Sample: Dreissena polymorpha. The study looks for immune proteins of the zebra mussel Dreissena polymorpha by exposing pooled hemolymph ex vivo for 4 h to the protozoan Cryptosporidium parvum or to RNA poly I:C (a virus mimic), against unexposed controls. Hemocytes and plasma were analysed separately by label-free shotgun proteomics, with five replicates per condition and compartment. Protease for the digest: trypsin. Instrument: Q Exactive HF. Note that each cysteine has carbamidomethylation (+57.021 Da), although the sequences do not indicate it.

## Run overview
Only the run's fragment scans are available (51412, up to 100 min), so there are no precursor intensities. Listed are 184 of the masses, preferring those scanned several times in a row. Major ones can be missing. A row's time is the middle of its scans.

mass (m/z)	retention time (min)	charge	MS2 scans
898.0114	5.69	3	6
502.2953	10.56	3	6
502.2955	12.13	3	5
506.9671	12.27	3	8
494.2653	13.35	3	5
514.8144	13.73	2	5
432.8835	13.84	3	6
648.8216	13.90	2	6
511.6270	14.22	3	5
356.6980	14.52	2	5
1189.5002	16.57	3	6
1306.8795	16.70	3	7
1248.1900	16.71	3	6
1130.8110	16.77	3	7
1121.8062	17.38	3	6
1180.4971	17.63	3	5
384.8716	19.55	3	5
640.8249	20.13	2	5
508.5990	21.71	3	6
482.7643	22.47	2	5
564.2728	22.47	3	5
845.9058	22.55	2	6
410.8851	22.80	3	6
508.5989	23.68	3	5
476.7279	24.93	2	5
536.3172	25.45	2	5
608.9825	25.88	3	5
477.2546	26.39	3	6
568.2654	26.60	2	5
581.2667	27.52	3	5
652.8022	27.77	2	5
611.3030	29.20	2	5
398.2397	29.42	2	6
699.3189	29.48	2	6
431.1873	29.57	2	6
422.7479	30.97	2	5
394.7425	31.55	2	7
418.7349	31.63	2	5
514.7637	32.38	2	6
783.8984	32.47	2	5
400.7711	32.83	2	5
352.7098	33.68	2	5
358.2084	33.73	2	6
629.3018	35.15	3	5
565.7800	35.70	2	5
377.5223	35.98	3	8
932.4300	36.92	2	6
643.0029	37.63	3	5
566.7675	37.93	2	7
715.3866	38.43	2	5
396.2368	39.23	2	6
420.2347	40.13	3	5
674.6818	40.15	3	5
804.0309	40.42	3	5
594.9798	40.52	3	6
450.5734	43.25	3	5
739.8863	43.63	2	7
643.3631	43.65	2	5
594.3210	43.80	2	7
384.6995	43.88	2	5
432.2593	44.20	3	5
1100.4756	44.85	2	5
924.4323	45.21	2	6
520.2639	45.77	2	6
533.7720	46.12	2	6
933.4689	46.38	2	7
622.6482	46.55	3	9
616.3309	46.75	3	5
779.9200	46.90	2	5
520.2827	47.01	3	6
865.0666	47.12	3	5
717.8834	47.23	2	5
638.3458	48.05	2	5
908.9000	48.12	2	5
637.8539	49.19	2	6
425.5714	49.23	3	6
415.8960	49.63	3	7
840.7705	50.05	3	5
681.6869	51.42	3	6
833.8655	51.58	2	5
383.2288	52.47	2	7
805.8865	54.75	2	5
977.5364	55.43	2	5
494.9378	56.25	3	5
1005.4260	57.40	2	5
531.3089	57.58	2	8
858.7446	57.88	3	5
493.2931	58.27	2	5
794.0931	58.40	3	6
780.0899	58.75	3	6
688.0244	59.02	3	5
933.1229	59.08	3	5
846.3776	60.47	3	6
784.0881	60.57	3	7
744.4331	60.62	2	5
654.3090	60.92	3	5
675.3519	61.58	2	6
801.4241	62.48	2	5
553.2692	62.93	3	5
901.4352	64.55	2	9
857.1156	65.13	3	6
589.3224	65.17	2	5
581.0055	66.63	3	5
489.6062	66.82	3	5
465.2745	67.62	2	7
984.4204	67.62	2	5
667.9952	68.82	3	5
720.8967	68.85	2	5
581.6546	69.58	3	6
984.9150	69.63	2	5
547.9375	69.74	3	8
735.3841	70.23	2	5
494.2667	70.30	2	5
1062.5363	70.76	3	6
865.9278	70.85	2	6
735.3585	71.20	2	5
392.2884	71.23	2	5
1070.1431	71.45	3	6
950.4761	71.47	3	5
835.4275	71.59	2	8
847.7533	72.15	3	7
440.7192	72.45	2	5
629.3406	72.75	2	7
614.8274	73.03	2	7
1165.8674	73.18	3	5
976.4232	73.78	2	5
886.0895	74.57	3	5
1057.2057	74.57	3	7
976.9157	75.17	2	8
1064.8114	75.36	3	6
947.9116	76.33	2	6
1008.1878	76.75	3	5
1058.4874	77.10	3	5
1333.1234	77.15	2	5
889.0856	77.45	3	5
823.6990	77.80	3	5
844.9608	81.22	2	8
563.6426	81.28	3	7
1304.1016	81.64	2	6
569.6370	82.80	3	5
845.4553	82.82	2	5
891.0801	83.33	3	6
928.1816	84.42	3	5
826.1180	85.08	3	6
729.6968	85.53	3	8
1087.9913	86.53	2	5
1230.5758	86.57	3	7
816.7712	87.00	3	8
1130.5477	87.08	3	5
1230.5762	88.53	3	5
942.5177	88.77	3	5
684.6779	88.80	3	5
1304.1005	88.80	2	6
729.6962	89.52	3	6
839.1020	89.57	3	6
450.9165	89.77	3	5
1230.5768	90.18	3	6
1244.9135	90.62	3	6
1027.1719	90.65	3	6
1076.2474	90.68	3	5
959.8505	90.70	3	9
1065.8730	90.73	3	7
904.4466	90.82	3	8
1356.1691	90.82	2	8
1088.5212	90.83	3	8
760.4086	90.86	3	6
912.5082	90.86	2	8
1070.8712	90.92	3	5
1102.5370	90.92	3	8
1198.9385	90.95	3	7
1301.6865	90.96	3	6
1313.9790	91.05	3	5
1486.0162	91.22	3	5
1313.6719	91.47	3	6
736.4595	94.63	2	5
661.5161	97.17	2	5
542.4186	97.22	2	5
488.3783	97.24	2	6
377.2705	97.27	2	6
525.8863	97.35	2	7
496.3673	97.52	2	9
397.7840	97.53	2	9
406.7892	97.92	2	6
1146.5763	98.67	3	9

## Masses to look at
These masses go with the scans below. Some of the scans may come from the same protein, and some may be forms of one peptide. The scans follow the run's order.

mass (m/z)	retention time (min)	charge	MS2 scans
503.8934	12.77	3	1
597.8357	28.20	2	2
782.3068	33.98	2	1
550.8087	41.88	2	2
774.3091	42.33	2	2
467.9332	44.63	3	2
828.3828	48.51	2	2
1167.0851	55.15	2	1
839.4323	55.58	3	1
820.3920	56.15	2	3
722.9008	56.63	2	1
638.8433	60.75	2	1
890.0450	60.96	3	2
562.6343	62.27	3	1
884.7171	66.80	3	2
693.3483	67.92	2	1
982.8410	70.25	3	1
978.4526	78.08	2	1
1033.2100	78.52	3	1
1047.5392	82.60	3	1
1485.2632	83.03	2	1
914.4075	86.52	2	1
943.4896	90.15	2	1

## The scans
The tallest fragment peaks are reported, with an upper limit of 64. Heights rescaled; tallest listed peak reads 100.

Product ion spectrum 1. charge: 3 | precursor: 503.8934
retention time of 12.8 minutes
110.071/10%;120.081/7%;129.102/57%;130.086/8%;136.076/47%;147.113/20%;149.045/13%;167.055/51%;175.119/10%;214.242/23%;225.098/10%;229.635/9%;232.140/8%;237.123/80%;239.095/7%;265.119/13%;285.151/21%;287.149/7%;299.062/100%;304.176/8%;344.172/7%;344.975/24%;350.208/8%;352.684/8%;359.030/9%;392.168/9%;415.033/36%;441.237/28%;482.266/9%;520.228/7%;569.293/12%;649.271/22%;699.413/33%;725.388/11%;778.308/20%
Top candidate: FRHQYEEQCGR
Chance of being right: 0.99
Source protein: Mitochondrial fission 1 protein (DPMN_132413, A0A9D4FW26)
Peak identities: 175.119: y1+ | 232.140: y2+ | 392.168: y3+ | 520.228: y4+ | 649.271: y5+ | 778.308: y6+ | 304.176: b2+ | 441.237: b3+ | 569.293: b4+ | 285.151: b4++ | 287.149: b2-NH3+ | 110.071: immonium H | 120.081: immonium F | 136.076: immonium Y

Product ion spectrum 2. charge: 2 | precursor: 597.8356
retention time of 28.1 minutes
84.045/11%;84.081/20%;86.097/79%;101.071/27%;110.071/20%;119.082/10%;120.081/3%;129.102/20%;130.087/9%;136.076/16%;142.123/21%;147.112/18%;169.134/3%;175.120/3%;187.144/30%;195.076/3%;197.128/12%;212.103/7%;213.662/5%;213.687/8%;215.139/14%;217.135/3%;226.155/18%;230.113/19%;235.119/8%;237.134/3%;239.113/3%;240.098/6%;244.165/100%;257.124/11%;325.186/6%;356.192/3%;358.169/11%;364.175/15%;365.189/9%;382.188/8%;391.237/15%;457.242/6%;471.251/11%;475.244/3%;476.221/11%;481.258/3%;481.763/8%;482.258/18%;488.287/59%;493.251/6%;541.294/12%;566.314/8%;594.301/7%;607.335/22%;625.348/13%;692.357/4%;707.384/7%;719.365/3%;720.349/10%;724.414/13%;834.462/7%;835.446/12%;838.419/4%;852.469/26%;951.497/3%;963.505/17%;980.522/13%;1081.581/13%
Top candidate: ITQQVHPFPK
Chance of being right: 0.99
Source protein: Transglutaminase-like domain-containing protein (DPMN_165243, A0A9D4EVQ6)
Peak identities: 147.112: y1+ | 244.165: y2+ | 391.237: y3+ | 488.287: y4+ | 625.348: y5+ | 724.414: y6+ | 852.469: y7+ | 980.522: y8+ | 1081.581: y9+ | 541.294: y9++ | 215.139: b2+ | 471.251: b4+ | 707.384: b6+ | 951.497: b8+ | 129.102: y1-H2O+ | 130.087: y1-NH3+ | 226.155: y2-H2O+ | 835.446: y7-NH3+ | 963.505: y8-NH3+ | 482.258: y8-NH3++ | 197.128: b2-H2O+ | 325.186: b3-H2O+ | 187.144: a2+ | 212.103: TQ-H2O internal | 230.113: TQ internal | 235.119: HP internal | 237.134: VH internal | 257.124: QQ internal | 356.192: QQV internal | 358.169: TQQ internal | 382.188: HPF internal | 457.242: TQQV internal | 481.258: VHPF internal | 493.251: QQVH internal | 84.045: immonium Q-NH3 | 84.081: immonium K-NH3 | 86.097: immonium L/I | 101.071: immonium Q | 110.071: immonium H | 120.081: immonium F

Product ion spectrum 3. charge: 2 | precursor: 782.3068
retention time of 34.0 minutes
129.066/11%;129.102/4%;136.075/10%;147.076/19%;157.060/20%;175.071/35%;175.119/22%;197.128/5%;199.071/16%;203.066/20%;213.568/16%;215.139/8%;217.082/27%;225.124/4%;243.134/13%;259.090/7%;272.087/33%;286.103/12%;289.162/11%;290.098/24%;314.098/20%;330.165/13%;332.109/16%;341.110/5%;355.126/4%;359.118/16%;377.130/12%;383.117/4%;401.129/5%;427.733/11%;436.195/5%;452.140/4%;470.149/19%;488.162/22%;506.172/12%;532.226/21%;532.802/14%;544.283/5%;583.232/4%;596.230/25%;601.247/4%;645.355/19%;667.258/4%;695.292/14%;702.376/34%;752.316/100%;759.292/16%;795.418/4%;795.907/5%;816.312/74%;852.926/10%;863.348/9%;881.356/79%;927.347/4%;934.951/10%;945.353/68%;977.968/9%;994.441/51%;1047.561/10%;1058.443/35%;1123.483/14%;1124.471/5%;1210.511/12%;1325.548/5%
Top candidate: SSDSELEGYCM(ox)NR
Chance of being right: 0.99
Source protein: Transglutaminase-like domain-containing protein (DPMN_165243, A0A9D4EVQ6)
Peak identities: 175.119: y1+ | 289.162: y2+ | 436.195: y3+ | 596.230: y4+ | 759.292: y5+ | 816.312: y6+ | 945.353: y7+ | 1058.443: y8+ | 175.071: b2+ | 290.098: b3+ | 377.130: b4+ | 506.172: b5+ | 532.226: y4-CH4SO+ | 695.292: y5-CH4SO+ | 752.316: y6-CH4SO+ | 881.356: y7-CH4SO+ | 927.347: y7-H2O+ | 994.441: y8-CH4SO+ | 1123.483: y9-CH4SO+ | 1210.511: y10-CH4SO+ | 1325.548: y11-CH4SO+ | 157.060: b2-H2O+ | 272.087: b3-H2O+ | 359.118: b4-H2O+ | 488.162: b5-H2O+ | 601.247: b6-H2O+ | 147.076: a2+ | 199.071: SE-H2O internal | 203.066: SD internal | 215.139: EL-CO internal | 217.082: SE internal | 225.124: EL-H2O internal | 243.134: EL internal | 314.098: DSE-H2O internal | 330.165: SEL internal | 332.109: DSE internal | 136.075: immonium Y

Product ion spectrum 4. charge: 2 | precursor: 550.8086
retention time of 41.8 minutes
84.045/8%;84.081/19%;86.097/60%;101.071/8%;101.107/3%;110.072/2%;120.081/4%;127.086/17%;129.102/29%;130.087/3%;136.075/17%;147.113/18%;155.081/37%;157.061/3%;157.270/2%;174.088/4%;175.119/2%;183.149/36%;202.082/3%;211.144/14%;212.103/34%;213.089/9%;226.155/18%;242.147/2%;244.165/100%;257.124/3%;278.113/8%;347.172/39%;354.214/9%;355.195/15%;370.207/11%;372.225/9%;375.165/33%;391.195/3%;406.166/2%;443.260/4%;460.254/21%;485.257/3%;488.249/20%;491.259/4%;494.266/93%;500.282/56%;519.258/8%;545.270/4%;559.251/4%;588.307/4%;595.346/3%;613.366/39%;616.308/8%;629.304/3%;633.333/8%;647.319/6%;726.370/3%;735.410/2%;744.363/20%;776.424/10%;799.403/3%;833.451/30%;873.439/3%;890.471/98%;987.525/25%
Top candidate: LPGGYLGAQPK
Chance of being right: 0.99
Source protein: Transglutaminase-like domain-containing protein (DPMN_165243, A0A9D4EVQ6)
Peak identities: 147.113: y1+ | 244.165: y2+ | 372.225: y3+ | 443.260: y4+ | 500.282: y5+ | 613.366: y6+ | 776.424: y7+ | 833.451: y8+ | 890.471: y9+ | 987.525: y10+ | 494.266: y10++ | 211.144: b2+ | 488.249: b5+ | 129.102: y1-H2O+ | 130.087: y1-NH3+ | 226.155: y2-H2O+ | 354.214: y3-H2O+ | 355.195: y3-NH3+ | 873.439: y9-NH3+ | 183.149: a2+ | 460.254: a5+ | 127.086: PG-CO internal | 155.081: PG internal | 212.103: PGG internal | 242.147: LGA internal | 257.124: GAQ internal | 278.113: GGY internal | 370.207: LGAQ internal | 375.165: PGGY internal | 391.195: GGYL internal | 545.270: PGGYLG internal | 84.045: immonium Q-NH3 | 84.081: immonium K-NH3 | 86.097: immonium L/I | 101.071: immonium Q | 101.107: immonium K | 136.075: immonium Y

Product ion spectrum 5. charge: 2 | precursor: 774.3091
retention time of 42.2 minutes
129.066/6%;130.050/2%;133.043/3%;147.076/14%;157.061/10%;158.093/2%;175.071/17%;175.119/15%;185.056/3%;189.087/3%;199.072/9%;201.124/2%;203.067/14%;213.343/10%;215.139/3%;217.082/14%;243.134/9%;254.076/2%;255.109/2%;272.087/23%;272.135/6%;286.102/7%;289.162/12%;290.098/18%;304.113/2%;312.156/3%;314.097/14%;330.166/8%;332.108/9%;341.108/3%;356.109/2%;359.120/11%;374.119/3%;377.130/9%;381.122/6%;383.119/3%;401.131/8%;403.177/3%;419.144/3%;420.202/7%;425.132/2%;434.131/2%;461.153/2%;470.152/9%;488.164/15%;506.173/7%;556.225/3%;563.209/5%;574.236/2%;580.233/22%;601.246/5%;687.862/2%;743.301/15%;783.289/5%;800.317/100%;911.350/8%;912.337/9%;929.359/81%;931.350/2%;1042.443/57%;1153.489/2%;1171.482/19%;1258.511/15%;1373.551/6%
Compared with scan 3, the neutral mass is about 16.00 Da lighter. Shared peaks include that scan's b2+, b3+, b4+, b5+, y1+ and y2+. Shifted by that mass: scan 3's y3+ to 420.202, y4+ to 580.233, y5+ to 743.301, y6+ to 800.317, y7+ to 929.359.
Top candidate: SSDSELEGYCMNR
Chance of being right: 0.99
Source protein: Transglutaminase-like domain-containing protein (DPMN_165243, A0A9D4EVQ6)
Peak identities: 175.119: y1+ | 289.162: y2+ | 420.202: y3+ | 580.233: y4+ | 743.301: y5+ | 800.317: y6+ | 929.359: y7+ | 1042.443: y8+ | 1171.482: y9+ | 1258.511: y10+ | 1373.551: y11+ | 175.071: b2+ | 290.098: b3+ | 377.130: b4+ | 506.173: b5+ | 158.093: y1-NH3+ | 272.135: y2-NH3+ | 403.177: y3-NH3+ | 563.209: y4-NH3+ | 783.289: y6-NH3+ | 911.350: y7-H2O+ | 912.337: y7-NH3+ | 157.061: b2-H2O+ | 272.087: b3-H2O+ | 359.120: b4-H2O+ | 488.164: b5-H2O+ | 601.246: b6-H2O+ | 147.076: a2+ | 185.056: SD-H2O internal | 189.087: SE-CO internal | 199.072: SE-H2O internal | 203.067: SD internal | 215.139: EL-CO internal | 217.082: SE internal | 243.134: EL internal | 312.156: SEL-H2O internal | 314.097: DSE-H2O internal | 330.166: SEL internal | 332.108: DSE internal | 381.122: GYC internal | 133.043: immonium C(cam)

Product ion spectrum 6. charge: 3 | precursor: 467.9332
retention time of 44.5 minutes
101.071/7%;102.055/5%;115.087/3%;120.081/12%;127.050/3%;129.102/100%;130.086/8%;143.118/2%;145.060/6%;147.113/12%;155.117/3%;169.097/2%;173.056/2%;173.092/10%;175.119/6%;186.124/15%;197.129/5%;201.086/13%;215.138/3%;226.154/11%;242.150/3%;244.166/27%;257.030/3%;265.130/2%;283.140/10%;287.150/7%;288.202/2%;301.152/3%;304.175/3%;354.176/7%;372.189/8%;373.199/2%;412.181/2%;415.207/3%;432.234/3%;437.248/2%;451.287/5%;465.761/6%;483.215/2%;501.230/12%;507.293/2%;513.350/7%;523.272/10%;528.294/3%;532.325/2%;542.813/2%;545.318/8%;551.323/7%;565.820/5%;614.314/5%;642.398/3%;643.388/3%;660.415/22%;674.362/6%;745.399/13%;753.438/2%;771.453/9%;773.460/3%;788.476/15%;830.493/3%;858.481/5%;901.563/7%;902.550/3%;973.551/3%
Top candidate: DGKAELQFRIPK
Chance of being right: 0.99
Source protein: Transglutaminase-like domain-containing protein (DPMN_165243, A0A9D4EVQ6)
Peak identities: 147.113: y1+ | 244.166: y2+ | 513.350: y4+ | 660.415: y5+ | 788.476: y6+ | 901.563: y7+ | 451.287: y7++ | 551.323: y9++ | 173.056: b2+ | 301.152: b3+ | 372.189: b4+ | 501.230: b5+ | 614.314: b6+ | 523.272: b9++ | 129.102: y1-H2O+ | 130.086: y1-NH3+ | 226.154: y2-H2O+ | 643.388: y5-NH3+ | 771.453: y6-NH3+ | 507.293: y8-NH3++ | 542.813: y9-NH3++ | 283.140: b3-H2O+ | 354.176: b4-H2O+ | 483.215: b5-H2O+ | 145.060: a2+ | 173.092: AE-CO internal | 186.124: GK internal | 201.086: AE internal | 242.150: LQ internal | 304.175: FR internal | 432.234: QFR internal | 545.318: LQFR internal | 101.071: immonium Q | 102.055: immonium E | 120.081: immonium F

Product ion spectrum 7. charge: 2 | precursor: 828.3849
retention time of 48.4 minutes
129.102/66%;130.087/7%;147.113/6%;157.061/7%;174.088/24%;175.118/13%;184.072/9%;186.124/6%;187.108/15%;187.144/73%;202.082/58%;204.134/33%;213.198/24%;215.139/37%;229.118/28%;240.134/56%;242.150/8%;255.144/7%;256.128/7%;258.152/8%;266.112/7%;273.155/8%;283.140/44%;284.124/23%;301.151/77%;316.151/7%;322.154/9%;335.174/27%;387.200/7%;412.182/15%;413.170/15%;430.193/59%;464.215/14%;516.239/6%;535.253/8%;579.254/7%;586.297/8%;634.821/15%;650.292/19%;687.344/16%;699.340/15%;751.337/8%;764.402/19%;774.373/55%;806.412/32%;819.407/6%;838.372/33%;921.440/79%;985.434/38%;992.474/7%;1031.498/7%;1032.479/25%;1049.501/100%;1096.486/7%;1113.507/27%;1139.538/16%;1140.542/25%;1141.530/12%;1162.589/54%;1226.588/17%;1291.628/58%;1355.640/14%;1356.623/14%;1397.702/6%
Top candidate: NSVEIQFSTAQEM(ox)R
Chance of being right: 0.99
Source protein: Transglutaminase-like domain-containing protein (DPMN_165243, A0A9D4EVQ6)
Peak identities: 175.118: y1+ | 322.154: y2+ | 579.254: y4+ | 650.292: y5+ | 751.337: y6+ | 838.372: y7+ | 985.434: y8+ | 1113.507: y9+ | 1226.588: y10+ | 1355.640: y11+ | 202.082: b2+ | 301.151: b3+ | 430.193: b4+ | 387.200: y3-CH4SO+ | 586.297: y5-CH4SO+ | 687.344: y6-CH4SO+ | 774.373: y7-CH4SO+ | 921.440: y8-CH4SO+ | 1049.501: y9-CH4SO+ | 1096.486: y9-NH3+ | 1162.589: y10-CH4SO+ | 1291.628: y11-CH4SO+ | 184.072: b2-H2O+ | 283.140: b3-H2O+ | 284.124: b3-NH3+ | 412.182: b4-H2O+ | 413.170: b4-NH3+ | 174.088: a2+ | 273.155: a3+ | 316.151: SVE internal | 464.215: QFST internal

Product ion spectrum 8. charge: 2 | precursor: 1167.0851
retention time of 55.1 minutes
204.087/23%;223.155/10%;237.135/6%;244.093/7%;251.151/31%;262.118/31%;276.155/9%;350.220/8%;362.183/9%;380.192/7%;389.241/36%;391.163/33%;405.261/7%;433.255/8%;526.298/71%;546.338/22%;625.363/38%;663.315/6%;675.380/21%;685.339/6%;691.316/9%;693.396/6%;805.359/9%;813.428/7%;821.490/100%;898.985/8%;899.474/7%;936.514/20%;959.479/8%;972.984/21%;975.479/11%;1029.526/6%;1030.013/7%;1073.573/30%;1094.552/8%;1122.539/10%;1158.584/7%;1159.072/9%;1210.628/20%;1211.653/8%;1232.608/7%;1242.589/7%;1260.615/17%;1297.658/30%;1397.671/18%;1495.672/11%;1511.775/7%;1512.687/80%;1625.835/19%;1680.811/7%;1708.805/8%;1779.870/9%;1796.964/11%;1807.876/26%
Top candidate: FNEFGLNTLSHHDPVVHLEK
Chance of being right: 0.99
Source protein: Transglutaminase-like domain-containing protein (DPMN_165243, A0A9D4EVQ6)
Peak identities: 276.155: y2+ | 389.241: y3+ | 526.298: y4+ | 625.363: y5+ | 821.490: y7+ | 936.514: y8+ | 1073.573: y9+ | 1210.628: y10+ | 1297.658: y11+ | 1511.775: y13+ | 1625.835: y14+ | 813.428: y14++ | 262.118: b2+ | 391.163: b3+ | 1260.615: b11+ | 1397.671: b12+ | 1512.687: b13+ | 805.359: b14++ | 1708.805: b15+ | 1807.876: b16+ | 972.984: b17++ | 1029.526: b18++ | 691.316: b6-NH3+ | 1242.589: b11-H2O+ | 1495.672: b13-NH3+ | 1232.608: a11+ | 1680.811: a15+ | 1779.870: a16+ | 1158.584: precursor-NH3++ | 223.155: HL-CO internal | 237.135: VH internal | 244.093: NE internal | 251.151: HL internal | 350.220: VHL internal | 362.183: HLE-H2O internal | 380.192: HLE internal | 433.255: PVVH internal | 546.338: PVVHL internal | 675.380: PVVHLE internal

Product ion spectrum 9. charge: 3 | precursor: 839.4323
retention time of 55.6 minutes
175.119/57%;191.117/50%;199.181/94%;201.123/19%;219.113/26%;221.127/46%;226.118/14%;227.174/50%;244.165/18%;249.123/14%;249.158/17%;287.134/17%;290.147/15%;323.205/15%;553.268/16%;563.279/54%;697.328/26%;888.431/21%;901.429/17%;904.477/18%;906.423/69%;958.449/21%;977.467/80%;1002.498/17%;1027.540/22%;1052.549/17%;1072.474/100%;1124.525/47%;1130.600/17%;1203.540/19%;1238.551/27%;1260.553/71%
Top candidate: IIASKDHASIQINFAEVDETTGR picked at isotope +1
Chance of being right: 0.90
Source protein: 40S ribosomal protein S21 (DPMN_083403, A0A9D3YCS1)
Peak identities: 175.119: y1+ | 563.279: y5+ | 906.423: y8+ | 977.467: y9+ | 1124.525: y10+ | 1238.551: y11+ | 227.174: b2+ | 199.181: a2+ | 191.117: FA-CO internal | 201.123: SI internal | 219.113: FA internal

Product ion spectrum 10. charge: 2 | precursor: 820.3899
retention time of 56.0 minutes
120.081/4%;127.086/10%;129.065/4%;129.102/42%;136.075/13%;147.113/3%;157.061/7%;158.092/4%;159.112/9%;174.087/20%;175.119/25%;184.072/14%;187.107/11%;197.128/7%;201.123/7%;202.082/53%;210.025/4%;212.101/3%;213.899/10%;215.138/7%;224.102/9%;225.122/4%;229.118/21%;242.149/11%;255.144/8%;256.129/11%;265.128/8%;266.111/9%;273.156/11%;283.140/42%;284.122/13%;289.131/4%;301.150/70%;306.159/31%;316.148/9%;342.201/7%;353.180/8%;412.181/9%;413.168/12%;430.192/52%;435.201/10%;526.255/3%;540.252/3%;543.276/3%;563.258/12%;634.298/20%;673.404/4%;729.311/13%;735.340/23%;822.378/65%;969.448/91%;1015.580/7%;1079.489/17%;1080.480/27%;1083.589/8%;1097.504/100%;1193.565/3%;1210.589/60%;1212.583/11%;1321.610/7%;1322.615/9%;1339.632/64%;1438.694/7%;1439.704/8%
Against scan 7, this peptide measures about 15.99 Da lighter. Recurring here: scan 7's b2+, b3+, b4+ and y1+. Shifted by that mass: scan 7's y2+ to 306.159, y4+ to 563.258, y5+ to 634.298, y6+ to 735.340, y7+ to 822.378.
Top candidate: NSVEIQFSTAQEMR
Chance of being right: 0.99
Source protein: Transglutaminase-like domain-containing protein (DPMN_165243, A0A9D4EVQ6)
Peak identities: 175.119: y1+ | 306.159: y2+ | 435.201: y3+ | 563.258: y4+ | 634.298: y5+ | 735.340: y6+ | 822.378: y7+ | 969.448: y8+ | 1097.504: y9+ | 1210.589: y10+ | 1339.632: y11+ | 1438.694: y12+ | 202.082: b2+ | 301.150: b3+ | 430.192: b4+ | 543.276: b5+ | 158.092: y1-NH3+ | 289.131: y2-NH3+ | 1079.489: y9-H2O+ | 1080.480: y9-NH3+ | 540.252: y9-H2O++ | 1193.565: y10-NH3+ | 1321.610: y11-H2O+ | 1322.615: y11-NH3+ | 184.072: b2-H2O+ | 283.140: b3-H2O+ | 284.122: b3-NH3+ | 412.181: b4-H2O+ | 413.168: b4-NH3+ | 526.255: b5-NH3+ | 174.087: a2+ | 273.156: a3+ | 159.112: SV-CO internal | 187.107: SV internal | 201.123: VE-CO internal | 229.118: VE internal | 242.149: IQ internal | 316.148: SVE internal | 342.201: VEI internal | 120.081: immonium F | 1439.704: y12+ 13C

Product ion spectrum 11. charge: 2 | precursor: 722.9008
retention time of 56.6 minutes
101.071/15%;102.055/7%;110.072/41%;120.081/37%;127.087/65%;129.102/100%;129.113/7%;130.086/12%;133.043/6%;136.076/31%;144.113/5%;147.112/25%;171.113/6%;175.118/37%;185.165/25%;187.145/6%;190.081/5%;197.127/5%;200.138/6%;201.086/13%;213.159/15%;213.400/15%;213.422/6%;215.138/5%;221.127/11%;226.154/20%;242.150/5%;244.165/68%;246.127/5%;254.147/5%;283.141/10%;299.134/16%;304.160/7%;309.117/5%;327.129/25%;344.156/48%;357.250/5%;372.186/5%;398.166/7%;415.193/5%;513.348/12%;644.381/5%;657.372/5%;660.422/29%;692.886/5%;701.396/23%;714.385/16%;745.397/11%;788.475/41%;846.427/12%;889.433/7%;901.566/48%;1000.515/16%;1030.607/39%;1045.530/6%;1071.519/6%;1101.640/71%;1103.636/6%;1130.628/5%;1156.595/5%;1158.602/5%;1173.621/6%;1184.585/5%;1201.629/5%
Against scan 6, the neutral mass is about 43.01 Da heavier. Shared peaks include scan 6's y1+, y2+, y4+, y5+, y6+ and y7+. Moved by the same mass: scan 6's b3+ to 344.156, b4+ to 415.193.
Top candidate: DGK(carb)AELQFRIPK
Chance of being right: 0.85
Next best: (carb)-DGKAELQFRIPK (0.05)
Source protein: Transglutaminase-like domain-containing protein (DPMN_165243, A0A9D4EVQ6)
Peak identities for the first candidate: 147.112: y1+ | 244.165: y2+ | 357.250: y3+ | 513.348: y4+ | 660.422: y5+ | 788.475: y6+ | 901.566: y7+ | 1030.607: y8+ | 1101.640: y9+ | 344.156: b3+ | 415.193: b4+ | 1201.629: b10+ | 129.102: y1-H2O+ | 130.086: y1-NH3+ | 226.154: y2-H2O+ | 327.129: b3-NH3+ | 398.166: b4-NH3+ | 1071.519: b9-NH3+ | 714.385: precursor-NH3++ | 201.086: AE internal | 242.150: LQ internal | 372.186: K(carb)AE internal | 101.071: immonium Q | 102.055: immonium E | 120.081: immonium F | 129.113: immonium R

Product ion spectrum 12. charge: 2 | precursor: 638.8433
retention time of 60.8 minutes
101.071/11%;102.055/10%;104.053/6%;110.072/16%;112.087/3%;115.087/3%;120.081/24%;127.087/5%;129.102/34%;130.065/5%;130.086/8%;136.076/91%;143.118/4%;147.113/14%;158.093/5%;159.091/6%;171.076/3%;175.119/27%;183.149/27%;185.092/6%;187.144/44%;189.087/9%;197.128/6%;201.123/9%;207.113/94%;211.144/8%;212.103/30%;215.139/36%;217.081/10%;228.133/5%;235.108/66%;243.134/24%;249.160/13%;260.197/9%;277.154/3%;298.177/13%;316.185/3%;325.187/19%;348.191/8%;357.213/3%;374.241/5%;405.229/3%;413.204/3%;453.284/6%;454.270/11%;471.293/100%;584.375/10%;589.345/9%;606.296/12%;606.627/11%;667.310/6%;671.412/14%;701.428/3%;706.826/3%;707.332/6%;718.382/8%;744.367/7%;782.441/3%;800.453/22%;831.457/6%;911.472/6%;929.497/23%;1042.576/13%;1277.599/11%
Top candidate: AYLEESLPNLK
Chance of being right: 0.99
Source protein: Uncharacterized protein (DPMN_072684, A0A9D4BXR6)
Peak identities: 147.113: y1+ | 260.197: y2+ | 374.241: y3+ | 471.293: y4+ | 584.375: y5+ | 671.412: y6+ | 800.453: y7+ | 929.497: y8+ | 1042.576: y9+ | 235.108: b2+ | 348.191: b3+ | 129.102: y1-H2O+ | 130.086: y1-NH3+ | 357.213: y3-NH3+ | 453.284: y4-H2O+ | 454.270: y4-NH3+ | 782.441: y7-H2O+ | 911.472: y8-H2O+ | 207.113: a2+ | 183.149: LP-CO internal | 189.087: ES-CO internal | 201.123: SL internal | 211.144: LP internal | 212.103: PN internal | 215.139: LE-CO internal | 217.081: ES internal | 228.133: NL internal | 243.134: LE internal | 249.160: YL-CO internal | 277.154: YL internal | 298.177: SLP internal | 325.187: LPN internal | 102.055: immonium E | 136.076: immonium Y

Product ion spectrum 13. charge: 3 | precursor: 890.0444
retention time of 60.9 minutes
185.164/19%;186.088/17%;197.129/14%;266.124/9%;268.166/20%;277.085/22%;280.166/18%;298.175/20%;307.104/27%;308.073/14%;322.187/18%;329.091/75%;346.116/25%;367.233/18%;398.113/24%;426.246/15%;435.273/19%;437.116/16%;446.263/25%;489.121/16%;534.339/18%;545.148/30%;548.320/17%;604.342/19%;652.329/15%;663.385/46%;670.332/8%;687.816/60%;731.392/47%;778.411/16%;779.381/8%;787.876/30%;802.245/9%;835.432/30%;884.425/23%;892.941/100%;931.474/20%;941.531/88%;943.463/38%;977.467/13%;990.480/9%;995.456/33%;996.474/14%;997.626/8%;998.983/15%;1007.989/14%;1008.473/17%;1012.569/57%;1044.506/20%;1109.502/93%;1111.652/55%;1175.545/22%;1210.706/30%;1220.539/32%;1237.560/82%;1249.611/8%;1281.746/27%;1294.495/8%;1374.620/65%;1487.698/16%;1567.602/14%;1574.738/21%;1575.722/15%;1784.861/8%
Top candidate: EGCCM(ox)ETPLSLHQNCGDEVLFR
Chance of being right: 0.99
Source protein: Transglutaminase-like domain-containing protein (DPMN_165243, A0A9D4EVQ6)
Peak identities: 322.187: y2+ | 435.273: y3+ | 534.339: y4+ | 663.385: y5+ | 778.411: y6+ | 835.432: y7+ | 995.456: y8+ | 1109.502: y9+ | 1237.560: y10+ | 1374.620: y11+ | 687.816: y11++ | 1487.698: y12+ | 1574.738: y13+ | 787.876: y13++ | 1784.861: y15+ | 892.941: y15++ | 943.463: y16++ | 1007.989: y17++ | 1294.495: b11+ | 977.467: y8-H2O+ | 1220.539: y10-NH3+ | 884.425: y15-NH3++ | 998.983: y17-H2O++ | 329.091: b3-H2O+ | 489.121: b4-H2O+ | 266.124: HQ internal | 277.085: M(ox)E internal | 280.166: PLS-H2O internal | 298.175: PLS internal | 308.073: CM(ox) internal | 437.116: CM(ox)E internal | 548.320: PLSLH internal
Another precursor seems to contribute: SDTPVAVVAPLPSTPTTK (2+, m/z 890.99): 446.263: y4+ | 731.392: y7+ | 941.531: y9+ | 1012.569: y10+ | 1210.706: y12+ | 1281.746: y13+

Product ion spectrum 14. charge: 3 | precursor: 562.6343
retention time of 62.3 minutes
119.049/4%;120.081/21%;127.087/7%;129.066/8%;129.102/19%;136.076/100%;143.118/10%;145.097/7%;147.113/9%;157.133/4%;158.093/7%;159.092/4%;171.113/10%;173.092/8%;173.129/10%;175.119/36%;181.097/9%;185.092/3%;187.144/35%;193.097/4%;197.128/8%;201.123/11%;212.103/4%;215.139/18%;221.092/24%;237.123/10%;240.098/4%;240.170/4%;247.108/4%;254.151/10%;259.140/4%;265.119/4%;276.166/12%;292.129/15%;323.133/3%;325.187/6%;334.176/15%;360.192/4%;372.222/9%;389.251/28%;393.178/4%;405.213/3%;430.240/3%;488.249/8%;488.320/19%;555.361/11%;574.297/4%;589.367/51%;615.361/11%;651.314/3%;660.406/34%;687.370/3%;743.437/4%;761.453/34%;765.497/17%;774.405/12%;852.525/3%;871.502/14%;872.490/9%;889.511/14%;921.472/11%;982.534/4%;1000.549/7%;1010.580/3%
Top candidate: YGLATYQQTATVLTR
Chance of being right: 0.99
Source protein: Transglutaminase-like domain-containing protein (DPMN_165243, A0A9D4EVQ6)
Peak identities: 175.119: y1+ | 276.166: y2+ | 389.251: y3+ | 488.320: y4+ | 589.367: y5+ | 660.406: y6+ | 761.453: y7+ | 889.511: y8+ | 221.092: b2+ | 334.176: b3+ | 405.213: b4+ | 158.093: y1-NH3+ | 259.140: y2-NH3+ | 372.222: y3-NH3+ | 743.437: y7-H2O+ | 871.502: y8-H2O+ | 872.490: y8-NH3+ | 1000.549: y9-NH3+ | 488.249: b5-H2O+ | 651.314: b6-H2O+ | 193.097: a2+ | 143.118: GL-CO internal | 145.097: AT-CO internal | 171.113: GL internal | 173.092: AT internal | 173.129: TV-CO internal | 187.144: LT-CO internal | 197.128: LT-H2O internal | 201.123: TV internal | 215.139: LT internal | 237.123: TY-CO internal | 247.108: TY-H2O internal | 265.119: TY internal | 292.129: YQ internal | 393.178: TYQ internal | 136.076: immonium Y

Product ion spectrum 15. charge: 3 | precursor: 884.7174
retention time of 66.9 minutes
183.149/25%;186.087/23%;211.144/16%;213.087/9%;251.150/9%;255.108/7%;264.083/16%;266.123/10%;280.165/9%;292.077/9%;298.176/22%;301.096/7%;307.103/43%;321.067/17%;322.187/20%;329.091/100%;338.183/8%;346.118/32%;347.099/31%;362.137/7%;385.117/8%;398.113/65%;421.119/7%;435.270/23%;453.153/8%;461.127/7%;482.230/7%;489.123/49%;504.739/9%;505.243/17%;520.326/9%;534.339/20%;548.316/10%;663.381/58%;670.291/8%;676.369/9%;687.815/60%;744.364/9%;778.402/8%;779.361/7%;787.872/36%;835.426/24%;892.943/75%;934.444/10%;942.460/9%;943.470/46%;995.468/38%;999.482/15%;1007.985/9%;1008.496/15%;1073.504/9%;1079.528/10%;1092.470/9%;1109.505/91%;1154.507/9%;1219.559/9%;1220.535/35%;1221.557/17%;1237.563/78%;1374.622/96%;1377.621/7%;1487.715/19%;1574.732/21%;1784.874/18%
Compared with scan 13, this peptide measures about 15.98 Da lighter. Shared peaks include that scan's y11++, y12+, y13+, y13++, y15+, y15++, y16++ and y17++.
Top candidate: EGCCMETPLSLHQNCGDEVLFR
Chance of being right: 0.99
Source protein: Transglutaminase-like domain-containing protein (DPMN_165243, A0A9D4EVQ6)
Peak identities: 322.187: y2+ | 435.270: y3+ | 534.339: y4+ | 663.381: y5+ | 778.402: y6+ | 835.426: y7+ | 995.468: y8+ | 1109.505: y9+ | 1237.563: y10+ | 1374.622: y11+ | 687.815: y11++ | 1487.715: y12+ | 744.364: y12++ | 1574.732: y13+ | 787.872: y13++ | 1784.874: y15+ | 892.943: y15++ | 943.470: y16++ | 1007.985: y17++ | 1073.504: y18++ | 347.099: b3+ | 1092.470: y9-NH3+ | 1219.559: y10-H2O+ | 1220.535: y10-NH3+ | 779.361: y13-NH3++ | 999.482: y17-NH3++ | 329.091: b3-H2O+ | 489.123: b4-H2O+ | 183.149: PL-CO internal | 211.144: PL internal | 251.150: LH internal | 264.083: CM-CO internal | 266.123: HQ internal | 280.165: PLS-H2O internal | 292.077: CM internal | 298.176: PLS internal | 321.067: CC internal | 338.183: SLH internal | 362.137: MET internal | 421.119: CME internal | 548.316: PLSLH internal | 1008.496: y17++ 13C

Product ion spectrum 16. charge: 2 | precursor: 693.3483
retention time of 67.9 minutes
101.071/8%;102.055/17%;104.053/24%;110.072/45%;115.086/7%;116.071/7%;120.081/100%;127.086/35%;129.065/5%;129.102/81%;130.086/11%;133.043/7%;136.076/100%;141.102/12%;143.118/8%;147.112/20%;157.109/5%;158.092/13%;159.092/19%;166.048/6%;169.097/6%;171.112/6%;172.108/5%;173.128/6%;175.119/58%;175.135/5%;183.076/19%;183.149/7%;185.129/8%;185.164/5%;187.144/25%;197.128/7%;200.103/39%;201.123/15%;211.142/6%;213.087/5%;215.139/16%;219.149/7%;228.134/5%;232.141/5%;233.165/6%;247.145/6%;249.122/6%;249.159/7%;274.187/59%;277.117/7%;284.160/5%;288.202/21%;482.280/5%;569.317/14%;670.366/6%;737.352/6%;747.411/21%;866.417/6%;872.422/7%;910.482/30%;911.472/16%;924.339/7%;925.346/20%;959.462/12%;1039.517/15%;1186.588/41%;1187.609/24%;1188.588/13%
Top candidate: AQFEYSICLVR
Chance of being right: 0.99
Source protein: Mitochondrial fission 1 protein (DPMN_132413, A0A9D4FW26)
Peak identities: 175.119: y1+ | 274.187: y2+ | 747.411: y6+ | 910.482: y7+ | 1039.517: y8+ | 1186.588: y9+ | 200.103: b2+ | 157.109: y1-H2O+ | 158.092: y1-NH3+ | 183.076: b2-NH3+ | 172.108: a2+ | 173.128: SI-CO internal | 201.123: SI internal | 249.122: FE-CO internal | 277.117: FE internal | 101.071: immonium Q | 102.055: immonium E | 120.081: immonium F | 133.043: immonium C(cam) | 136.076: immonium Y

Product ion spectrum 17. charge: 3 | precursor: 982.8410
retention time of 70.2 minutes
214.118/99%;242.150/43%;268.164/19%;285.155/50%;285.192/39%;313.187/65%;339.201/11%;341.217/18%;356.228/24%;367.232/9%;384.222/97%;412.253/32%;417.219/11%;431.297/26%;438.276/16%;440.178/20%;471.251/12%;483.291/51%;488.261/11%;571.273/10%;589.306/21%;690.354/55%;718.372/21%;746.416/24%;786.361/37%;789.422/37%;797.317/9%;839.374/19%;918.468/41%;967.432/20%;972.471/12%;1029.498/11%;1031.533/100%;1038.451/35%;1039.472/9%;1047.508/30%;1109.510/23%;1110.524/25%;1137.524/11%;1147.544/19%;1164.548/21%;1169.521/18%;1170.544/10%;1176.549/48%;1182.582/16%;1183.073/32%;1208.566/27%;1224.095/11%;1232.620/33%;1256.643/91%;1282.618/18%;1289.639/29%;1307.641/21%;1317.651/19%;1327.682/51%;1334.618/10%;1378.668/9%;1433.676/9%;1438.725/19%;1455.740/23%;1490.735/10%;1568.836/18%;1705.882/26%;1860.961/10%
Top candidate: AAAVAVVAGDEWTHLQAPQPGMWEGKVK
Chance of being right: 0.99
Source protein: Transglutaminase-like domain-containing protein (DPMN_165243, A0A9D4EVQ6)
Peak identities: 431.297: y4+ | 746.416: y6+ | 1031.533: y9+ | 1256.643: y11+ | 1327.682: y12+ | 1455.740: y13+ | 1568.836: y14+ | 1705.882: y15+ | 1147.544: y20++ | 1183.073: y21++ | 1317.651: y24++ | 214.118: b3+ | 313.187: b4+ | 384.222: b5+ | 483.291: b6+ | 1378.668: b14+ | 1438.725: y13-NH3+ | 1110.524: y19-NH3++ | 1224.095: y22-NH3++ | 285.192: a4+ | 356.228: a5+ | 242.150: LQ internal | 341.217: AVAV internal

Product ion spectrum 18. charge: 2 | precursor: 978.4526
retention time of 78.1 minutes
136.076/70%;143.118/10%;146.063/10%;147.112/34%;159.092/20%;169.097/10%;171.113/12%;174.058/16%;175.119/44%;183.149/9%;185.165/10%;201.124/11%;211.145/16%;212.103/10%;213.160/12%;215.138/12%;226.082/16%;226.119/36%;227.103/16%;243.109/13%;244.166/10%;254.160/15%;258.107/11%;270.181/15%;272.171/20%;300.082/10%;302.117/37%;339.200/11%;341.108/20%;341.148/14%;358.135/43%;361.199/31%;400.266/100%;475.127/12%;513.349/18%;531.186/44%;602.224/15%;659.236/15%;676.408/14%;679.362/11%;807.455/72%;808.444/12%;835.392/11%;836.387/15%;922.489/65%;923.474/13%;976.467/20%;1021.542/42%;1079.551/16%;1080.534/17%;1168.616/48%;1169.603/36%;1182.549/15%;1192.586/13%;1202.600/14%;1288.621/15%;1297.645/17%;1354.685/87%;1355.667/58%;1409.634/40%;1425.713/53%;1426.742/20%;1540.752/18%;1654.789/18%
Top candidate: (ac)-MQNDAGEFVDMYIPRK
Chance of being right: 0.99
Source protein: 40S ribosomal protein S21 (DPMN_083403, A0A9D3YCS1)
Peak identities: 147.112: y1+ | 400.266: y3+ | 513.349: y4+ | 676.408: y5+ | 807.455: y6+ | 922.489: y7+ | 1021.542: y8+ | 1168.616: y9+ | 1297.645: y10+ | 1354.685: y11+ | 1425.713: y12+ | 1540.752: y13+ | 1654.789: y14+ | 174.058: b1+ | 302.117: b2+ | 531.186: b4+ | 602.224: b5+ | 659.236: b6+ | 146.063: a1+ | 183.149: IP-CO internal | 211.145: IP internal | 243.109: QN internal | 254.160: PR internal | 258.107: AGE internal | 358.135: QND internal | 136.076: immonium Y

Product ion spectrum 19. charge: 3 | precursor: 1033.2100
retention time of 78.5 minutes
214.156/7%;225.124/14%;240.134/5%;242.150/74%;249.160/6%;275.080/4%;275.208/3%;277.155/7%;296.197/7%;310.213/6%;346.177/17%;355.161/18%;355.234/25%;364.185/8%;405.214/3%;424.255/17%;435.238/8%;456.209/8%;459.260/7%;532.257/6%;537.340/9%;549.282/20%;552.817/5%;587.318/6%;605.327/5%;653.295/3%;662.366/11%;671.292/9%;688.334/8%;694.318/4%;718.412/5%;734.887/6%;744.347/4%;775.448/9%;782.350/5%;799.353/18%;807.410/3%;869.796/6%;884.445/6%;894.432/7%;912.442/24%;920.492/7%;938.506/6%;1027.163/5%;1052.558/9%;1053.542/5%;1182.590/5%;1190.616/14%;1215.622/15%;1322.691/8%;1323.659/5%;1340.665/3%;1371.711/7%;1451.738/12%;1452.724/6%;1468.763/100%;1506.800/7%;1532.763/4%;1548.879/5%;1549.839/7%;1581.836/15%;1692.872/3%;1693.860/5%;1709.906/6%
Top candidate: LQLYSIPAADTSQQLPGVYNYLINCKK
Chance of being right: 0.98
Source protein: Transglutaminase-like domain-containing protein (DPMN_165243, A0A9D4EVQ6)
Peak identities: 275.208: y2+ | 435.238: y3+ | 549.282: y4+ | 662.366: y5+ | 775.448: y6+ | 938.506: y7+ | 1052.558: y8+ | 1215.622: y9+ | 1371.711: y11+ | 1468.763: y12+ | 734.887: y12++ | 1581.836: y13+ | 1709.906: y14+ | 242.150: b2+ | 355.234: b3+ | 605.327: b5+ | 718.412: b6+ | 532.257: y4-NH3+ | 1451.738: y12-NH3+ | 1692.872: y14-NH3+ | 225.124: b2-NH3+ | 587.318: b5-H2O+ | 214.156: a2+ | 240.134: PAA internal | 249.160: LY-CO internal | 275.080: NC internal | 277.155: LY internal | 346.177: LYS-H2O internal | 355.161: PAAD internal | 364.185: LYS internal | 405.214: QLY internal | 456.209: PAADT internal | 694.318: PGVYNY internal

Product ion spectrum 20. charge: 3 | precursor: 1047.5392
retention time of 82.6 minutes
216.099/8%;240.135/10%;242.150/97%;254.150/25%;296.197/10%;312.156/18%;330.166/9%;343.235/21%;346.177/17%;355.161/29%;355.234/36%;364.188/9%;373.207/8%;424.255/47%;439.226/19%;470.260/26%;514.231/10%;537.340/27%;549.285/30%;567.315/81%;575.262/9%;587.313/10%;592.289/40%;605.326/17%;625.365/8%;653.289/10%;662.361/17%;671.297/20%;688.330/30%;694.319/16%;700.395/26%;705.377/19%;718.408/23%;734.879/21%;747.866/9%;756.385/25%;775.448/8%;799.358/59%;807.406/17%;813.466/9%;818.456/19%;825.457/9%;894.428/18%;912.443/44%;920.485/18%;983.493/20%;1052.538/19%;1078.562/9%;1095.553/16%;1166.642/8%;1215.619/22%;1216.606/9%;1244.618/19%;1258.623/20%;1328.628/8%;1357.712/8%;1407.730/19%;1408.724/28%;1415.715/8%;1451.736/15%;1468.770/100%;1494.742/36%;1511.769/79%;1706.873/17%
Top candidate: LQLYSIPAADTSQQLPGVYNYLINCK(carb)K
Chance of being right: 0.25
Next best: LQLYSIPAADTSQQLPGVYNYLINCKK(carb) (0.10)
Source protein: Transglutaminase-like domain-containing protein (DPMN_165243, A0A9D4EVQ6), if the peptide is right
Peak identities for the first candidate: 592.289: y4+ | 705.377: y5+ | 818.456: y6+ | 1095.553: y8+ | 1258.623: y9+ | 1357.712: y10+ | 1511.769: y12+ | 756.385: y12++ | 242.150: b2+ | 355.234: b3+ | 605.326: b5+ | 718.408: b6+ | 575.262: y4-NH3+ | 1494.742: y12-NH3+ | 747.866: y12-NH3++ | 587.313: b5-H2O+ | 700.395: b6-H2O+ | 240.135: PAA internal | 254.150: PGV internal | 346.177: LYS-H2O internal | 355.161: PAAD internal | 364.188: LYS internal | 694.319: PGVYNY internal

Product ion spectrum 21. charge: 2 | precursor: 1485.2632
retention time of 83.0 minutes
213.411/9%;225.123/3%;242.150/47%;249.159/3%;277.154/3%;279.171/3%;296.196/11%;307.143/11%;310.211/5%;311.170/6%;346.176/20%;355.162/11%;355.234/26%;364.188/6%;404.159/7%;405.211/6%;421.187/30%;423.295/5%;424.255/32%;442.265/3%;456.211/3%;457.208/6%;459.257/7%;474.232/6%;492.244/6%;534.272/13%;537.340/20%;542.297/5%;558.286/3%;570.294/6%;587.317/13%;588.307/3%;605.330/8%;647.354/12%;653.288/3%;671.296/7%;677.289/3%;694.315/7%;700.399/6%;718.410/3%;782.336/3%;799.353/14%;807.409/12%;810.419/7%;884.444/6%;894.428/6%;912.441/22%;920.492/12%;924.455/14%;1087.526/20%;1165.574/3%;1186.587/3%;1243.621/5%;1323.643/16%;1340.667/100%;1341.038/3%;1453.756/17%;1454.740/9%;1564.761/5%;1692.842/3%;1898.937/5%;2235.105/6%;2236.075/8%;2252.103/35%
Relative to scan 19, this peptide measures about 128.10 Da lighter. Shared peaks include that scan's b2+, b3+, b5+ and b6+. Moved by the same mass: scan 19's y3+ to 307.143 (y2+ here), y4+ to 421.187 (y3+ here), y5+ to 534.272 (y4+ here), y6+ to 647.354 (y5+ here), y7+ to 810.419 (y6+ here).
Top candidate: LQLYSIPAADTSQQLPGVYNYLINCK
Chance of being right: 0.90
Next best: LQLSYIPAADTSQQLPGVYNYLINCK (0.05)
Source protein: Transglutaminase-like domain-containing protein (DPMN_165243, A0A9D4EVQ6)
Peak identities for the first candidate: 307.143: y2+ | 421.187: y3+ | 534.272: y4+ | 647.354: y5+ | 810.419: y6+ | 924.455: y7+ | 1087.526: y8+ | 1186.587: y9+ | 1243.621: y10+ | 1340.667: y11+ | 1453.756: y12+ | 2252.103: y20+ | 242.150: b2+ | 355.234: b3+ | 605.330: b5+ | 718.410: b6+ | 404.159: y3-NH3+ | 1323.643: y11-NH3+ | 1692.842: y14-NH3+ | 225.123: b2-NH3+ | 587.317: b5-H2O+ | 588.307: b5-NH3+ | 700.399: b6-H2O+ | 249.159: LY-CO internal | 277.154: LY internal | 346.176: LYS-H2O internal | 355.162: PAAD internal | 364.188: LYS internal | 405.211: QLY internal | 456.211: PAADT internal | 492.244: QLYS internal | 694.315: PGVYNY internal

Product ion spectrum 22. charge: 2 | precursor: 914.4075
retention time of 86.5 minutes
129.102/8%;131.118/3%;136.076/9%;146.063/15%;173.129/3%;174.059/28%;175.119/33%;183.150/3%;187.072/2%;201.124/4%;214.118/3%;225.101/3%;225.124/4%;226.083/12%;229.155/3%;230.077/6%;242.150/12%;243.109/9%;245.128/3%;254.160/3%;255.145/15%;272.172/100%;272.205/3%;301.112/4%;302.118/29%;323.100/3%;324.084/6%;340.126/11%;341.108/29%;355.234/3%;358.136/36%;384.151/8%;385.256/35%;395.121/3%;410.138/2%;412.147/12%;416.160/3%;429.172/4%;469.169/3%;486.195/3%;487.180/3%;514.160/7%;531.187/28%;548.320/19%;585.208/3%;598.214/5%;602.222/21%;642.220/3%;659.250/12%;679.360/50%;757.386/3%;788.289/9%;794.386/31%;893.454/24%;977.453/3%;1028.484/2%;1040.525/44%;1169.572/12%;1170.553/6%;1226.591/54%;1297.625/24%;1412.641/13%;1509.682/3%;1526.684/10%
Relative to scan 18, this peptide measures about 128.09 Da lighter. Recurring here: that scan's b1+, b2+, b4+, b5+ and b6+. Moved by the same mass: scan 18's y3+ to 272.172 (y2+ here), y4+ to 385.256 (y3+ here), y5+ to 548.320 (y4+ here), y6+ to 679.360 (y5+ here), y7+ to 794.386 (y6+ here).
Top candidate: (ac)-MQNDAGEFVDMYIPR
Chance of being right: 0.99
Source protein: 40S ribosomal protein S21 (DPMN_083403, A0A9D3YCS1)
Peak identities: 175.119: y1+ | 272.172: y2+ | 385.256: y3+ | 548.320: y4+ | 679.360: y5+ | 794.386: y6+ | 893.454: y7+ | 1040.525: y8+ | 1169.572: y9+ | 1226.591: y10+ | 1297.625: y11+ | 1412.641: y12+ | 1526.684: y13+ | 174.059: b1+ | 302.118: b2+ | 416.160: b3+ | 531.187: b4+ | 602.222: b5+ | 659.250: b6+ | 788.289: b7+ | 254.160: y2-H2O+ | 255.145: y2-NH3+ | 1509.682: y13-NH3+ | 514.160: b4-NH3+ | 642.220: b6-NH3+ | 146.063: a1+ | 187.072: DA internal | 230.077: ND internal | 243.109: QN internal | 301.112: NDA internal | 358.136: QND internal | 410.138: DMY internal | 429.172: QNDA internal | 136.076: immonium Y

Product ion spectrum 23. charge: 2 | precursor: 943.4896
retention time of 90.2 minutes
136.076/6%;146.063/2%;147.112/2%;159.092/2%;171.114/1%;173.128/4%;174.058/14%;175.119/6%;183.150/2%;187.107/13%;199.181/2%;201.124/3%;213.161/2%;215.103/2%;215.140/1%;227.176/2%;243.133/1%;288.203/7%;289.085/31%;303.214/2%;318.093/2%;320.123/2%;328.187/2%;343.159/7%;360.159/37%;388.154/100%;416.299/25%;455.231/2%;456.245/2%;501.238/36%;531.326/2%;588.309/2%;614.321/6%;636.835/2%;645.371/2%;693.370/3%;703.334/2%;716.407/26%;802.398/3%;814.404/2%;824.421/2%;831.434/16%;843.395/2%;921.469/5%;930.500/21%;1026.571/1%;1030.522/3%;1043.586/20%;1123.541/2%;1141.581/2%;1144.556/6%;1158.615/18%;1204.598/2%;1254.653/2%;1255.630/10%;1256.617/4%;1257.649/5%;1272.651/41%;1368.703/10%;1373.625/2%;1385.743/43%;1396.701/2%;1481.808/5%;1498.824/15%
Top candidate: (ac)-MDVILNDIVDANDLRK
Chance of being right: 0.99
Source protein: Mitochondrial fission 1 protein (DPMN_132413, A0A9D4FW26)
Peak identities: 147.112: y1+ | 303.214: y2+ | 416.299: y3+ | 531.326: y4+ | 645.371: y5+ | 716.407: y6+ | 831.434: y7+ | 930.500: y8+ | 1043.586: y9+ | 1158.615: y10+ | 1272.651: y11+ | 636.835: y11++ | 1385.743: y12+ | 693.370: y12++ | 1498.824: y13+ | 174.058: b1+ | 289.085: b2+ | 388.154: b3+ | 501.238: b4+ | 614.321: b5+ | 843.395: b7+ | 814.404: y7-NH3+ | 1026.571: y9-NH3+ | 1141.581: y10-NH3+ | 1254.653: y11-H2O+ | 1255.630: y11-NH3+ | 1368.703: y12-NH3+ | 1481.808: y13-NH3+ | 146.063: a1+ | 360.159: a3+ | 187.107: DV-CO internal | 199.181: IL-CO internal | 213.161: VI internal | 215.103: DV internal | 227.176: IL internal | 328.187: DVI internal | 343.159: LND internal | 456.245: ILND internal

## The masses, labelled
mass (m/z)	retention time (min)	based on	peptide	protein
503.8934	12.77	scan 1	FRHQYEEQCGR	Mitochondrial fission 1 protein (A0A9D4FW26)
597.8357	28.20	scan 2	ITQQVHPFPK	Transglutaminase-like domain-containing protein (A0A9D4EVQ6)
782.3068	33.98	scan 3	SSDSELEGYCM(ox)NR	Transglutaminase-like domain-containing protein (A0A9D4EVQ6)
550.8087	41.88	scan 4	LPGGYLGAQPK	Transglutaminase-like domain-containing protein (A0A9D4EVQ6)
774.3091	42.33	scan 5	SSDSELEGYCMNR	Transglutaminase-like domain-containing protein (A0A9D4EVQ6)
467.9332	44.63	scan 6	DGKAELQFRIPK	Transglutaminase-like domain-containing protein (A0A9D4EVQ6)
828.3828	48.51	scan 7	NSVEIQFSTAQEM(ox)R	Transglutaminase-like domain-containing protein (A0A9D4EVQ6)
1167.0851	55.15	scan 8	FNEFGLNTLSHHDPVVHLEK	Transglutaminase-like domain-containing protein (A0A9D4EVQ6)
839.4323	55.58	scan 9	IIASKDHASIQINFAEVDETTGR picked at isotope +1	40S ribosomal protein S21 (A0A9D3YCS1)
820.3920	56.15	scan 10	NSVEIQFSTAQEMR	Transglutaminase-like domain-containing protein (A0A9D4EVQ6)
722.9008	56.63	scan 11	DGK(carb)AELQFRIPK (site uncertain)	Transglutaminase-like domain-containing protein (A0A9D4EVQ6)
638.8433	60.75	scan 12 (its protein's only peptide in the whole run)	AYLEESLPNLK	Uncharacterized protein (A0A9D4BXR6) (rests on one peptide)
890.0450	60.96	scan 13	EGCCM(ox)ETPLSLHQNCGDEVLFR	Transglutaminase-like domain-containing protein (A0A9D4EVQ6)
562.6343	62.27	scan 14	YGLATYQQTATVLTR	Transglutaminase-like domain-containing protein (A0A9D4EVQ6)
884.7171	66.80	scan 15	EGCCMETPLSLHQNCGDEVLFR	Transglutaminase-like domain-containing protein (A0A9D4EVQ6)
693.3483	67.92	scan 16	AQFEYSICLVR	Mitochondrial fission 1 protein (A0A9D4FW26)
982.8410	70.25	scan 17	AAAVAVVAGDEWTHLQAPQPGMWEGKVK	Transglutaminase-like domain-containing protein (A0A9D4EVQ6)
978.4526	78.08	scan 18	(ac)-MQNDAGEFVDMYIPRK	40S ribosomal protein S21 (A0A9D3YCS1)
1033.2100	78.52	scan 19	LQLYSIPAADTSQQLPGVYNYLINCKK	Transglutaminase-like domain-containing protein (A0A9D4EVQ6)
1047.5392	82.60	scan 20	LQLYSIPAADTSQQLPGVYNYLINCK(carb)K (only a guess)	Transglutaminase-like domain-containing protein (A0A9D4EVQ6), if the peptide is right
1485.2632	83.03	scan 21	LQLYSIPAADTSQQLPGVYNYLINCK	Transglutaminase-like domain-containing protein (A0A9D4EVQ6)
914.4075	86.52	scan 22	(ac)-MQNDAGEFVDMYIPR	40S ribosomal protein S21 (A0A9D3YCS1)
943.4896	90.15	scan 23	(ac)-MDVILNDIVDANDLRK	Mitochondrial fission 1 protein (A0A9D4FW26)

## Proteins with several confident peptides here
- Scans 1, 16 and 23: 3 peptides of Mitochondrial fission 1 protein (DPMN_132413, A0A9D4FW26). These scans cover residues 1-27 and 34-44 of its 150 residues.
- Scans 2, 3, 4, 5, 6, 7, 8, 10, 11, 13, 14, 15, 17, 19 and 21: 11 peptides of Transglutaminase-like domain-containing protein (DPMN_165243, A0A9D4EVQ6). These scans cover residues 978-1004, 1017-1029, 1085-1129, 1170-1206, 1213-1234 and 1240-1267 of its 1299 residues. Scan 20 may belong here too.
- Scans 9, 18 and 22: 3 peptides of 40S ribosomal protein S21 (DPMN_083403, A0A9D3YCS1). These scans cover residues 1-16 and 23-45 of its 83 residues.